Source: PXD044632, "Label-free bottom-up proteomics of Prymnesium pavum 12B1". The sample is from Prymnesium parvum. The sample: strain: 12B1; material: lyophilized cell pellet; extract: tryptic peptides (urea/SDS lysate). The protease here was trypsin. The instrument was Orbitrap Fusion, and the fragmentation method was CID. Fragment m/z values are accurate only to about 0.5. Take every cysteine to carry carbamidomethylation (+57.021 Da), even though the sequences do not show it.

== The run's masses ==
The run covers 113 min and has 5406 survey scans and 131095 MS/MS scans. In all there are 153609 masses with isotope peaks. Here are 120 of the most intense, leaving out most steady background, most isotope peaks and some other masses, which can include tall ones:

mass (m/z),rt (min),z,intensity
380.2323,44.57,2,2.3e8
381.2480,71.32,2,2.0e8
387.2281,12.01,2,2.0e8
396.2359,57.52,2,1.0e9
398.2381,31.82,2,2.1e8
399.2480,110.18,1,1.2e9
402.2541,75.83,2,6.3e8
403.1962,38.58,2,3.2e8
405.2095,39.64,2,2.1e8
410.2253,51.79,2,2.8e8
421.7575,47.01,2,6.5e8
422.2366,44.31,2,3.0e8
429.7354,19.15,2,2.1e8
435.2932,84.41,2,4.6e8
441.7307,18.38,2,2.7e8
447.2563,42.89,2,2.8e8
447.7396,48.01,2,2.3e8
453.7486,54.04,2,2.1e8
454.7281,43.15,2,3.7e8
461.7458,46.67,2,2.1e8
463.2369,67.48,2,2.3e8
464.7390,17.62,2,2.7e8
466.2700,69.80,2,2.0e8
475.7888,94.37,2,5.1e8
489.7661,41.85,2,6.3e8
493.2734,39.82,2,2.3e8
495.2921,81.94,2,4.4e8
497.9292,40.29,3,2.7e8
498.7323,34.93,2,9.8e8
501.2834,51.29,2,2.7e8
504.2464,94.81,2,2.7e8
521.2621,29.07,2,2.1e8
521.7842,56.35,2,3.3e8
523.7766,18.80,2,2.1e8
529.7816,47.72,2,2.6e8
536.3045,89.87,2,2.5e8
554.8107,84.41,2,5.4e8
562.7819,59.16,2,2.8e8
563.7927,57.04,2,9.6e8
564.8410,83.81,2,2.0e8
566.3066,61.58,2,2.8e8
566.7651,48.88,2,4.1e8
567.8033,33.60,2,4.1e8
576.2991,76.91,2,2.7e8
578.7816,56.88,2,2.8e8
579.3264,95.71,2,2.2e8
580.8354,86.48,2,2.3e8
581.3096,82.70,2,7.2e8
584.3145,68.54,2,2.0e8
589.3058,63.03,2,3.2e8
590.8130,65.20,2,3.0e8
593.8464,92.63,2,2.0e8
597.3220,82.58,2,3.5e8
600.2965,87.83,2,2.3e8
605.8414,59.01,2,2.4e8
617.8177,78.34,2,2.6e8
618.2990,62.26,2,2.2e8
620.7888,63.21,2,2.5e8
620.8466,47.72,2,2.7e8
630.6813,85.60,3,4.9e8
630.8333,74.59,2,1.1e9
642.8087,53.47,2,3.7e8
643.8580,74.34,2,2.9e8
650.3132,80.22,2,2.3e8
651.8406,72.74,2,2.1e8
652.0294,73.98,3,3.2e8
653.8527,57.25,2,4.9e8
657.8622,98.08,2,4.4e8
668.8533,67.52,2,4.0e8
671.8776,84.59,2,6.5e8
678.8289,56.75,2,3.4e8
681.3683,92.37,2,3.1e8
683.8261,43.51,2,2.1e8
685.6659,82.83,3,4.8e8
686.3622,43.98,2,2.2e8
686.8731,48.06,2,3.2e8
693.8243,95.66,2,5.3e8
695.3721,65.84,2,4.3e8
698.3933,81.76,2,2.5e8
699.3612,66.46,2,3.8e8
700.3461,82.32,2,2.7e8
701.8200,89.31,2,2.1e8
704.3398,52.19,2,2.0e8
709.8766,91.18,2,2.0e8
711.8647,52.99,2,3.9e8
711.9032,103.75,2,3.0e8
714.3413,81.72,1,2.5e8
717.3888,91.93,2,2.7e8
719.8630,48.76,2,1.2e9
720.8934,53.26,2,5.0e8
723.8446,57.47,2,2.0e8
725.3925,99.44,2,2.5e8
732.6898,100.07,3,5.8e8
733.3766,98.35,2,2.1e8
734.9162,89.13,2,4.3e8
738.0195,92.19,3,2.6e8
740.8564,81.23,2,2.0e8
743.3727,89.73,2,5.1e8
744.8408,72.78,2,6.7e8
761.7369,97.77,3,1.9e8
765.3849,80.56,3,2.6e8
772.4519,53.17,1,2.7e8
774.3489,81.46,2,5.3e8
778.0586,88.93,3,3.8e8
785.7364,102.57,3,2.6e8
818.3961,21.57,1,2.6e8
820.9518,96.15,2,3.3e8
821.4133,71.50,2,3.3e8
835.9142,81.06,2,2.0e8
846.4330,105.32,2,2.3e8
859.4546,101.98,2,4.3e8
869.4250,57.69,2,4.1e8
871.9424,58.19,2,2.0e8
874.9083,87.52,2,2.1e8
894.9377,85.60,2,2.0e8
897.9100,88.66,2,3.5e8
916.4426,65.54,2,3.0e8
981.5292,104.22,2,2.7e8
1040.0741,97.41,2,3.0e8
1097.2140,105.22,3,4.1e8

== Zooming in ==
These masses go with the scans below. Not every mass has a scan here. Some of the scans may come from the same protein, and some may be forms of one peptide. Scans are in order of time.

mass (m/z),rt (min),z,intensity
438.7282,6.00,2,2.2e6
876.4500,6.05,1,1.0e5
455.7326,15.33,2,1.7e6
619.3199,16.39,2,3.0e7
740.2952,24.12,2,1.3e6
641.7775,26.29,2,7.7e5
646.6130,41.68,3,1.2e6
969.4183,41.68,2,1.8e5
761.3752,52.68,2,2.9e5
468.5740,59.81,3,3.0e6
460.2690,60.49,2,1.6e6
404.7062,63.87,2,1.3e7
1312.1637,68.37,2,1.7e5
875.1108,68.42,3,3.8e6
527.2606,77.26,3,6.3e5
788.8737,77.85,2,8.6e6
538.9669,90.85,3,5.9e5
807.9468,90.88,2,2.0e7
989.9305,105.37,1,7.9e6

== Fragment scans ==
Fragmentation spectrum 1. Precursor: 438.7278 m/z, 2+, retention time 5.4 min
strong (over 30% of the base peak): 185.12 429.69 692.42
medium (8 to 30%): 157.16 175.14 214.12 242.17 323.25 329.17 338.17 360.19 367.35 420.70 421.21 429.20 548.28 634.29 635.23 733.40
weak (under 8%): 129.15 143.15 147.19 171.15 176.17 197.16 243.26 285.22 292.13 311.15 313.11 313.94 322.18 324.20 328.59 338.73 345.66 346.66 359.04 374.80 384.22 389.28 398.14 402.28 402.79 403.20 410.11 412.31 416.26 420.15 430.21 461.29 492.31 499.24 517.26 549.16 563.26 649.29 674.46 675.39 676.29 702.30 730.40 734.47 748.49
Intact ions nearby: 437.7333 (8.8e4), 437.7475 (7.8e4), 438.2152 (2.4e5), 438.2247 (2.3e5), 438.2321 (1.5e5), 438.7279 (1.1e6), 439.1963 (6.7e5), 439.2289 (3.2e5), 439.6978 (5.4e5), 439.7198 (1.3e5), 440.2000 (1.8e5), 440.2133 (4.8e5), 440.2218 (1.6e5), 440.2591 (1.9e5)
Assigned peaks: 157.16 -> a2, 175.14 -> y1, 185.12 -> b2, 214.12 -> a3, 242.17 -> b3, 311.15 -> b4-H2O, 329.17 -> b4, 360.19 -> y3, 398.14 -> b5-H2O, 416.26 -> b5, 429.69 -> p-H2O 2+, 461.29 -> y4, 499.24 -> b6-H2O, 517.26 -> b6, 548.28 -> y5, 549.16 -> y5 isotope, 692.42 -> y7, 702.30 -> b8
Peptide: AIGSSTGQR
P(correct): 0.99
Source protein: PBP domain-containing protein (AB1Y20_002553, A0AB34J9D1)

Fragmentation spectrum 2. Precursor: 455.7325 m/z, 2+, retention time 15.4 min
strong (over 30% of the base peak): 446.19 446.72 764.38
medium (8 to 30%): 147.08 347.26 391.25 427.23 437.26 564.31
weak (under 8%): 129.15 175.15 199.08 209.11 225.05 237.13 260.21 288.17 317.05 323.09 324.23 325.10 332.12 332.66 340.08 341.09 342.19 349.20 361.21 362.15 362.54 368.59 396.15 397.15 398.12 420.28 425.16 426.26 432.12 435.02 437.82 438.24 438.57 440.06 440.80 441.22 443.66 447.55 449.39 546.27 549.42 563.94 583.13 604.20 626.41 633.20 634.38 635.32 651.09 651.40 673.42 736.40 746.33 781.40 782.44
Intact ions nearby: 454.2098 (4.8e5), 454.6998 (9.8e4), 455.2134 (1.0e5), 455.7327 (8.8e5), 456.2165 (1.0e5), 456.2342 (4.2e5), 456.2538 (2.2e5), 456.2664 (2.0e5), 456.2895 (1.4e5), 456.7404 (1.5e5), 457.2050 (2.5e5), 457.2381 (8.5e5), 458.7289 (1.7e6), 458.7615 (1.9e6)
Assigned peaks: 129.15 -> y1-H2O, 147.08 -> y1, 260.21 -> y2, 347.26 -> y3, 391.25 -> y6 2+, 432.12 -> b3-NH3, 446.72 -> p-H2O 2+, 546.27 -> b4-H2O, 564.31 -> b4, 633.20 -> b5-H2O, 651.40 -> b5, 736.40 -> a6, 746.33 -> b6-H2O, 764.38 -> b6, 781.40 -> y6, 782.44 -> y6 isotope
Peptide: ERYDSIK
P(correct): 0.99
Source protein: PBP domain-containing protein (AB1Y20_002553, A0AB34J9D1)

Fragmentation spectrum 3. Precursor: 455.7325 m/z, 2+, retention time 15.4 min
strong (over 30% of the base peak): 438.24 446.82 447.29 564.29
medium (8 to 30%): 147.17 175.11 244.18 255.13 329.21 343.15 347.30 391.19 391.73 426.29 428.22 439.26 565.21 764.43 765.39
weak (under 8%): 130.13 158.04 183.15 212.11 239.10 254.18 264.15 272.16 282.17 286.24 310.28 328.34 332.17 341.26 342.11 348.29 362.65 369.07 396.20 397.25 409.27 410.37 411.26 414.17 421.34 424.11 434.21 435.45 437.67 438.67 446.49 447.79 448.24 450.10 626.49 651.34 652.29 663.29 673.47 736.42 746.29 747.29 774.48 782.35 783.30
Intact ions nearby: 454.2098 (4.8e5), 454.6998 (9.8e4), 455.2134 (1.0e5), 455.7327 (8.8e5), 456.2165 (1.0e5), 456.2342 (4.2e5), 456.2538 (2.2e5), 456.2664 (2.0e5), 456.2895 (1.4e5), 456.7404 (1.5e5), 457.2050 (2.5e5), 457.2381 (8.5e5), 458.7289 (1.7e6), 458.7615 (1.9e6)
The same precursor as scan 2 and at about the same time. Recurring here: scan 2's b4, b5, b6, y1, y3 and y6 2+.
Assigned peaks: 130.13 -> y1-NH3, 147.17 -> y1, 286.24 -> b2, 329.21 -> y3-H2O, 347.30 -> y3, 391.19 -> y6 2+, 421.34 -> a3, 446.82 -> p-H2O 2+, 564.29 -> b4, 565.21 -> b4 isotope, 651.34 -> b5, 736.42 -> a6, 764.43 -> b6
Peptide: ERYDSIK
P(correct): 0.85
Not ruled out: anything else (0.15)
Source protein: PBP domain-containing protein (AB1Y20_002553, A0AB34J9D1)

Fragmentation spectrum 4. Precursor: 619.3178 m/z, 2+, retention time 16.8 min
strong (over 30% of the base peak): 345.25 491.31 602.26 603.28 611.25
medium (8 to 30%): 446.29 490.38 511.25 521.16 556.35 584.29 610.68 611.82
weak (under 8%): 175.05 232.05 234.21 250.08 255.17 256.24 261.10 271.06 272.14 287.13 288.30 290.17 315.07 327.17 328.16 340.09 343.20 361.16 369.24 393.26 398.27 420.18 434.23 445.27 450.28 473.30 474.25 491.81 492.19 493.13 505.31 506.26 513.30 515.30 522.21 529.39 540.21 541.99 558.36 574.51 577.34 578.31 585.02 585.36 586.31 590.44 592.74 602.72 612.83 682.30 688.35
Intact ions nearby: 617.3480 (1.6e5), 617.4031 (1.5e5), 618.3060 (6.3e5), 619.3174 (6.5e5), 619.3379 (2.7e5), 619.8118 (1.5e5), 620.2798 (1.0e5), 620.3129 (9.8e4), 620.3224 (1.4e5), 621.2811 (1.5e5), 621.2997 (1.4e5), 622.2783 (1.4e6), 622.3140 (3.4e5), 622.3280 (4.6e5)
Assigned peaks: none
Peptide: unidentified

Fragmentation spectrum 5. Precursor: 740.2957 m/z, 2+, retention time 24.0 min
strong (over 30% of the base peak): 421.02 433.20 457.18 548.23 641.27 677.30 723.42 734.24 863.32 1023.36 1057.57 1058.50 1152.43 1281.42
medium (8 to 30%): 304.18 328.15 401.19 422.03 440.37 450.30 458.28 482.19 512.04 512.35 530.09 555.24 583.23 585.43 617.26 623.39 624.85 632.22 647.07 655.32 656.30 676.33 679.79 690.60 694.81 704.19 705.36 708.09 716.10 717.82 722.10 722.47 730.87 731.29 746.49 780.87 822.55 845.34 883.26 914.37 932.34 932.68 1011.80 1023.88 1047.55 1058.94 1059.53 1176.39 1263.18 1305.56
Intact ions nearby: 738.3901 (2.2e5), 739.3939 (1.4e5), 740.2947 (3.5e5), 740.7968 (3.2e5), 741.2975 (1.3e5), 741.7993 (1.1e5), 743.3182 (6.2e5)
Assigned peaks: 304.18 -> y2, 328.15 -> b3, 433.20 -> y3, 457.18 -> b4, 458.28 -> b4 isotope, 512.35 -> y8 2+, 548.23 -> y4, 617.26 -> b5, 641.27 -> y10 2+, 677.30 -> y5, 731.29 -> p-H2O 2+, 734.24 -> y6, 845.34 -> y7-H2O, 863.32 -> y7, 914.37 -> b8-H2O, 932.34 -> b8, 1023.36 -> y8, 1152.43 -> y9, 1176.39 -> b10, 1281.42 -> y10, 1305.56 -> b11
Peptide: VVEECEGEDEER
P(correct): 0.99
Source protein: Protein phosphatase (AB1Y20_011671, A0AB34IJP8)

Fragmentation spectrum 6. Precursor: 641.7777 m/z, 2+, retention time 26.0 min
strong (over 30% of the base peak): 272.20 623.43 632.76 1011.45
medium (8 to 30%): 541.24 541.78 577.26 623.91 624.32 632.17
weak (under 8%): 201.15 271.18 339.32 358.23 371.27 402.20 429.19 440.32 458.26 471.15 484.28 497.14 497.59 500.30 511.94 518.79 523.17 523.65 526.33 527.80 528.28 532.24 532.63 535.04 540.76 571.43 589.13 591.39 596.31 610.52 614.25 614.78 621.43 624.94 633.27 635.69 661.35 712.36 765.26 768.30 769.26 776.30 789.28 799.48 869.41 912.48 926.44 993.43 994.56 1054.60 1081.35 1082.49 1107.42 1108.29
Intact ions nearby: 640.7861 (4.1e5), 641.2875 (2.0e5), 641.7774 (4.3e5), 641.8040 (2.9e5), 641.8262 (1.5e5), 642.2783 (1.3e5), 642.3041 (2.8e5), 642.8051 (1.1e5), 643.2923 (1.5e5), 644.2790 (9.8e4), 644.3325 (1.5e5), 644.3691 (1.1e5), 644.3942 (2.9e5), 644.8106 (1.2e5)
Assigned peaks: 272.20 -> y2, 371.27 -> b4, 440.32 -> a5, 484.28 -> y4, 571.43 -> y5, 632.76 -> p-H2O 2+, 712.36 -> b7, 799.48 -> b8, 912.48 -> y8, 993.43 -> b10-H2O, 994.56 -> b10-H2O isotope, 1011.45 -> b10
Peptide: APDSPEDSPDPR
P(correct): 0.98
Source protein: Protein phosphatase (AB1Y20_011671, A0AB34IJP8)

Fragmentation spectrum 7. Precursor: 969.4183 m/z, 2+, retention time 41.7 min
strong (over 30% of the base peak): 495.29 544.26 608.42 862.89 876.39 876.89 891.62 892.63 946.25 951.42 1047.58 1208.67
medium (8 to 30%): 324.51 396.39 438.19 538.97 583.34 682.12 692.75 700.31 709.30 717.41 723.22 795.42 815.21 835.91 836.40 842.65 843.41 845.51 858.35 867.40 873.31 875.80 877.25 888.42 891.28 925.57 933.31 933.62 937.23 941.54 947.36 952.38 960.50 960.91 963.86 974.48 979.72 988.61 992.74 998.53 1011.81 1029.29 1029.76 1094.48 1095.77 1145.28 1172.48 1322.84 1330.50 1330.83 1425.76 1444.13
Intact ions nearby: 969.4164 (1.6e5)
Assigned peaks: 438.19 -> y4, 495.29 -> y5, 608.42 -> y6, 723.22 -> y7, 845.51 -> b8, 876.39 -> y17 2+, 891.62 -> y9, 946.25 -> b9, 947.36 -> b9 isotope, 960.50 -> p-H2O 2+, 974.48 -> y10-H2O, 992.74 -> y10, 1029.29 -> b10-H2O, 1047.58 -> b10, 1208.67 -> y12, 1330.50 -> b13, 1425.76 -> b14-H2O
Peptide: ADPDDTDDTTPADIGPGHK
P(correct): 0.99
Source protein: Clusterin-associated protein 1 (AB1Y20_018141, A0AB34JN67)

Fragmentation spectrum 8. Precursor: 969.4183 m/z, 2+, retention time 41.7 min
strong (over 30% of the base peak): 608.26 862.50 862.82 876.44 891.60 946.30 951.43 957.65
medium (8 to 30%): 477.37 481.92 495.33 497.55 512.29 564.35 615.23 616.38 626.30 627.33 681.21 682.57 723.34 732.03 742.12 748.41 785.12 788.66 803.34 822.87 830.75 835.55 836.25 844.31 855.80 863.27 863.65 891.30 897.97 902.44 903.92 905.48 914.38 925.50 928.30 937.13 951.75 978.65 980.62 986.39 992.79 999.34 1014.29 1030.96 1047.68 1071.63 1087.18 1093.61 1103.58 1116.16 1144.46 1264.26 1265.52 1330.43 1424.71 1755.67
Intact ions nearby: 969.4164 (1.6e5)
Same precursor as scan 7 and at about the same time. Shared peaks include that scan's b9, b13, y5, y6, y7, y9, y10 and y17 2+.
Assigned peaks: 477.37 -> y5-H2O, 495.33 -> y5, 608.26 -> y6, 615.23 -> b6, 723.34 -> y7, 876.44 -> y17 2+, 891.60 -> y9, 928.30 -> b9-H2O, 946.30 -> b9, 992.79 -> y10, 1093.61 -> y11, 1144.46 -> b11, 1330.43 -> b13, 1424.71 -> y14
Peptide: ADPDDTDDTTPADIGPGHK
P(correct): 0.99
Source protein: Clusterin-associated protein 1 (AB1Y20_018141, A0AB34JN67)

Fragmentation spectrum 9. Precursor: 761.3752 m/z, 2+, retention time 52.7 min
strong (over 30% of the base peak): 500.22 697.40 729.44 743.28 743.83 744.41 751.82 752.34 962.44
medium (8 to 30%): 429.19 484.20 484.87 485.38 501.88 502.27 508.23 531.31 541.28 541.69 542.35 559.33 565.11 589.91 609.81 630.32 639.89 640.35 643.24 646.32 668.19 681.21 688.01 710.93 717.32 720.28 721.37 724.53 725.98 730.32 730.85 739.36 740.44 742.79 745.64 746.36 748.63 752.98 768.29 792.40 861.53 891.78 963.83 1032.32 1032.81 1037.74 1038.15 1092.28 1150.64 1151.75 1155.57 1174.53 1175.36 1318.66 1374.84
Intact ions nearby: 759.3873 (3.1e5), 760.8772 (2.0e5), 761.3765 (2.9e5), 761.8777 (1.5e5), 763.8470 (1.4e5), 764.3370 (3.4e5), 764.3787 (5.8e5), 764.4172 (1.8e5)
Assigned peaks: none
Peptide: no confident match

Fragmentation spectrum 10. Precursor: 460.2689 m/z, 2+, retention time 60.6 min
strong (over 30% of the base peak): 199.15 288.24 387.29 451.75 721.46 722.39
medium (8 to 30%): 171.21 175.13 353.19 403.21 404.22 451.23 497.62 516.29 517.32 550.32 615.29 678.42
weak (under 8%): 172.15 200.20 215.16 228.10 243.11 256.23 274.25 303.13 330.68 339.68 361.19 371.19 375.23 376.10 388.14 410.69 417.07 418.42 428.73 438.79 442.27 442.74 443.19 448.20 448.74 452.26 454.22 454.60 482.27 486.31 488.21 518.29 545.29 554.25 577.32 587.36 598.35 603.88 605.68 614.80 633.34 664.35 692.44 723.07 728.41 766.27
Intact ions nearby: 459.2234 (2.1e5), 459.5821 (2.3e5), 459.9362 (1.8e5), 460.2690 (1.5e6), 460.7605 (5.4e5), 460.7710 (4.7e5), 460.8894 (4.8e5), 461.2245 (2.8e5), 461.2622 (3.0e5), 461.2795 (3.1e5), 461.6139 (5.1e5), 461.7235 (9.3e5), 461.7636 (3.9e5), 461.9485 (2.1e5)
Assigned peaks: 171.21 -> a2, 175.13 -> y1, 199.15 -> b2, 228.10 -> a3, 256.23 -> b3, 303.13 -> y2, 403.21 -> b4, 404.22 -> y3, 451.75 -> p-H2O 2+, 516.29 -> b5, 517.32 -> y4, 518.29 -> y4 isotope, 664.35 -> y5, 721.46 -> y6, 722.39 -> y6 isotope, 728.41 -> b7-NH3
Peptide: VVGFLTQR
P(correct): 0.99
Source protein: Protein phosphatase (AB1Y20_011671, A0AB34IJP8)

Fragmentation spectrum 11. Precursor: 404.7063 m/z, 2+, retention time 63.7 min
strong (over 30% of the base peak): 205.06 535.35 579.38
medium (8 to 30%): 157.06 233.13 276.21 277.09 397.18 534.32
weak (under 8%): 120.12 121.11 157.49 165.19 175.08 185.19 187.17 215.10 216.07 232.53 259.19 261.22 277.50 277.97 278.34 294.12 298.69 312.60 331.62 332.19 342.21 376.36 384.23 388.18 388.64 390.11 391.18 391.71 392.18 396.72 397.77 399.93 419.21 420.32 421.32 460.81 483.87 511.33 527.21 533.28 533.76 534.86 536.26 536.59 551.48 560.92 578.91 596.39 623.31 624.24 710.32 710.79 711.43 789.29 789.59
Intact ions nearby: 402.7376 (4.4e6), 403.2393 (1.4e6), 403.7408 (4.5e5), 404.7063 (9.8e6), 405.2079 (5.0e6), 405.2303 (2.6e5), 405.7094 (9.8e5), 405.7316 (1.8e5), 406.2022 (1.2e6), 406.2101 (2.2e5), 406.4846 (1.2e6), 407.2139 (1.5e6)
Assigned peaks: none
Peptide: unassigned

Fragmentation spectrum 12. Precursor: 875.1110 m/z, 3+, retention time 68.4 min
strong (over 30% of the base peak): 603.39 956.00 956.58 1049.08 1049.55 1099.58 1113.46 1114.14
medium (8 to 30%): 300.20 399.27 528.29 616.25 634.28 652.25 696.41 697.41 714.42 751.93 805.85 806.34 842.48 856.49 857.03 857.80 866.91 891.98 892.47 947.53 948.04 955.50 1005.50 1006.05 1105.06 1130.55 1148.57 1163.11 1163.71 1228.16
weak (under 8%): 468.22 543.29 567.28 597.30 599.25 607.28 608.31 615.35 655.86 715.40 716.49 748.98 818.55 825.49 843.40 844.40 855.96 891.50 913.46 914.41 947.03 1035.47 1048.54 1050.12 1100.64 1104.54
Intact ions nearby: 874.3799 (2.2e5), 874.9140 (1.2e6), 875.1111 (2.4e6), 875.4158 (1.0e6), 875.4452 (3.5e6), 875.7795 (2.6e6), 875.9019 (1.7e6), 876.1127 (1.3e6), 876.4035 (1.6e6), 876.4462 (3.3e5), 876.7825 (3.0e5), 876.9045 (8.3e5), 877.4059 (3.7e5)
Assigned peaks: 300.20 -> b3, 399.27 -> b4, 528.29 -> b5, 597.30 -> b6-H2O, 615.35 -> b6, 714.42 -> b7 or b14 2+, 805.85 -> y16 2+, 825.49 -> b8-NH3, 842.48 -> b8, 855.96 -> y17 2+, 891.50 -> y18 2+, 913.46 -> b9, 955.50 -> y10, 1005.50 -> y20 2+, 1048.54 -> y21 2+, 1113.46 -> y22 2+
Peptide: VAEVESVQATNSVIQLHGGGTTNPSK
P(correct): 0.90
Source protein: PBP domain-containing protein (AB1Y20_002553, A0AB34J9D1)

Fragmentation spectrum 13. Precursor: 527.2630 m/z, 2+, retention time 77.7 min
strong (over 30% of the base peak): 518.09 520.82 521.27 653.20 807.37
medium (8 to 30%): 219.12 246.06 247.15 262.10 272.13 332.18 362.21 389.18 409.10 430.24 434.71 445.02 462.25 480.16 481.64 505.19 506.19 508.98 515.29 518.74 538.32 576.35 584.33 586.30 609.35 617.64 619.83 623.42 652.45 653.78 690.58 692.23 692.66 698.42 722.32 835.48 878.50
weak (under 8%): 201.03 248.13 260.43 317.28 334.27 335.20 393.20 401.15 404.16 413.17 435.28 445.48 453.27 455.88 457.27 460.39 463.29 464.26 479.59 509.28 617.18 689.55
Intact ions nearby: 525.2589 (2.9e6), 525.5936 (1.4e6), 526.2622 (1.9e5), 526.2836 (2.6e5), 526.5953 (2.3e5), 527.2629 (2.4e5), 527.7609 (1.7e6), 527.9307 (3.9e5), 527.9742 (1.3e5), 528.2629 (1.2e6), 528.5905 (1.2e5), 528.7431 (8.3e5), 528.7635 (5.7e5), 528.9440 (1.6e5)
Assigned peaks: none
Peptide: no reliable match

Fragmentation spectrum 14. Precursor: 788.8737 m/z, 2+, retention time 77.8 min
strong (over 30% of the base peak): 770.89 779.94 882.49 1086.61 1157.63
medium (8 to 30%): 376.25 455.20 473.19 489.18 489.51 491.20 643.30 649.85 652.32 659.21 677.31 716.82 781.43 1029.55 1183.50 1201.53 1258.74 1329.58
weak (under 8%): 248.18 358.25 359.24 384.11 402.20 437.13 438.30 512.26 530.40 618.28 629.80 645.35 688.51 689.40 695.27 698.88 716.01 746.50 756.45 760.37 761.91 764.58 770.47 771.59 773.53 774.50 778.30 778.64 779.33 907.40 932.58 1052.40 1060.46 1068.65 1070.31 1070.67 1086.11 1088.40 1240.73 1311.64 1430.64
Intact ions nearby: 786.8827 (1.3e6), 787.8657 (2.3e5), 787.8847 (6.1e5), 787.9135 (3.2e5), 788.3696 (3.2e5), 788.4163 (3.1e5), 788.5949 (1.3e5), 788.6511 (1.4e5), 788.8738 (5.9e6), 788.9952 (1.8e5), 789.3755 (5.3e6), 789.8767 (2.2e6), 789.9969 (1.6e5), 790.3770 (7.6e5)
Assigned peaks: 248.18 -> y2, 358.25 -> y3-H2O, 376.25 -> y3, 402.20 -> b5-H2O, 473.19 -> b6-H2O, 489.18 -> y4, 491.20 -> b6, 629.80 -> y11 2+, 652.32 -> y5, 677.31 -> b8-H2O, 695.27 -> b8, 716.82 -> y13 2+, 760.37 -> y14 2+, 778.30 -> b9-H2O, 779.94 -> p-H2O 2+, 781.43 -> y6, 882.49 -> y7, 907.40 -> b10-H2O, 1029.55 -> y8, 1060.46 -> a11, 1068.65 -> y9-H2O, 1086.61 -> y9, 1088.40 -> b11, 1157.63 -> y10, 1183.50 -> b12-H2O, 1201.53 -> b12, 1240.73 -> y11-H2O, 1258.74 -> y11, 1311.64 -> b13-H2O, 1329.58 -> b13, 1430.64 -> b14
Peptide: GSSSTAGFTEYLQTK
P(correct): 0.99
Source protein: PBP domain-containing protein (AB1Y20_002553, A0AB34J9D1)

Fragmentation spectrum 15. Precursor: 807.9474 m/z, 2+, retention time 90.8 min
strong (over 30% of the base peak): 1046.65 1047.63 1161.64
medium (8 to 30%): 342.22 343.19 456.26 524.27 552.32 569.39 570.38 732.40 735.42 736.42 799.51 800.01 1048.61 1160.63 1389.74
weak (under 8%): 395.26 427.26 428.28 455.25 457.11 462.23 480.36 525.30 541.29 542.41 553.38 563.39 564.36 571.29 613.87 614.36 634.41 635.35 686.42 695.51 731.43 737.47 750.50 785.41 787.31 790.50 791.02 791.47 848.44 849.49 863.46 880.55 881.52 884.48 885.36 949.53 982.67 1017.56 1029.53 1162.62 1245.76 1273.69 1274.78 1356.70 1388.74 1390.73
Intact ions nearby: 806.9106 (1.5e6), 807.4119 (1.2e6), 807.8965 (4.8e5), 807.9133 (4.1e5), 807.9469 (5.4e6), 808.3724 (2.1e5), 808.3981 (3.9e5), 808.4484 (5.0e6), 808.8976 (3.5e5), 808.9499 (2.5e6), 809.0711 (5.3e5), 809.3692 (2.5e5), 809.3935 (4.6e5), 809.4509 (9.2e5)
Assigned peaks: 342.22 -> b3, 427.26 -> a4, 455.25 -> b4, 462.23 -> y4, 524.27 -> y10 2+, 541.29 -> a5, 552.32 -> b5-NH3, 563.39 -> y5, 569.39 -> b5, 634.41 -> y6, 735.42 -> y7, 750.50 -> b7-NH3, 848.44 -> y8, 863.46 -> b8-NH3, 880.55 -> b8, 949.53 -> y9, 1029.53 -> y10-NH3, 1046.65 -> y10, 1160.63 -> y11, 1273.69 -> y12, 1388.74 -> y13
Peptide: ILDLNPTLTATSDIK
P(correct): 0.99
Source protein: PBP domain-containing protein (AB1Y20_002553, A0AB34J9D1)

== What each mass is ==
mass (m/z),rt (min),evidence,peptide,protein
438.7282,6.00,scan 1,AIGSSTGQR,PBP domain-containing protein (A0AB34J9D1)
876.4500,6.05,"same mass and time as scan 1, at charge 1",AIGSSTGQR,PBP domain-containing protein (A0AB34J9D1)
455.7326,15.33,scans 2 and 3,ERYDSIK,PBP domain-containing protein (A0AB34J9D1)
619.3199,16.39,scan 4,unknown,-
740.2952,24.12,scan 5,VVEECEGEDEER,Protein phosphatase (A0AB34IJP8)
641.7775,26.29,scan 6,APDSPEDSPDPR,Protein phosphatase (A0AB34IJP8)
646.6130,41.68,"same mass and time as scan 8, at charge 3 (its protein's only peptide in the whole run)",ADPDDTDDTTPADIGPGHK,Clusterin-associated protein 1 (A0AB34JN67) (rests on one peptide)
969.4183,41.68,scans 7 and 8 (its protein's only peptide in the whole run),ADPDDTDDTTPADIGPGHK,Clusterin-associated protein 1 (A0AB34JN67) (rests on one peptide)
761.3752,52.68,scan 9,unknown,-
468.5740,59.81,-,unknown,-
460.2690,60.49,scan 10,VVGFLTQR,Protein phosphatase (A0AB34IJP8)
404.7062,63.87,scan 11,unknown,-
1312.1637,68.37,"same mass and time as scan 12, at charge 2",VAEVESVQATNSVIQLHGGGTTNPSK,PBP domain-containing protein (A0AB34J9D1)
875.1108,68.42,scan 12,VAEVESVQATNSVIQLHGGGTTNPSK,PBP domain-containing protein (A0AB34J9D1)
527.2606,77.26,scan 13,unknown,-
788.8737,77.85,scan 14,GSSSTAGFTEYLQTK,PBP domain-containing protein (A0AB34J9D1)
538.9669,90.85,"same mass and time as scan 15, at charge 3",ILDLNPTLTATSDIK,PBP domain-containing protein (A0AB34J9D1)
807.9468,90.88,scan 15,ILDLNPTLTATSDIK,PBP domain-containing protein (A0AB34J9D1)
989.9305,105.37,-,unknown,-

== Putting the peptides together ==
- Scans 1, 2, 3, 12, 14 and 15: 5 peptides of PBP domain-containing protein (AB1Y20_002553, A0AB34J9D1). These scans cover residues 170-184, 416-441, 464-472, 497-503 and 557-571 of its 890 residues.
- Scans 5, 6 and 10: 3 peptides of Protein phosphatase (AB1Y20_011671, A0AB34IJP8). These scans cover residues 141-148, 442-453 and 492-503 of its 592 residues.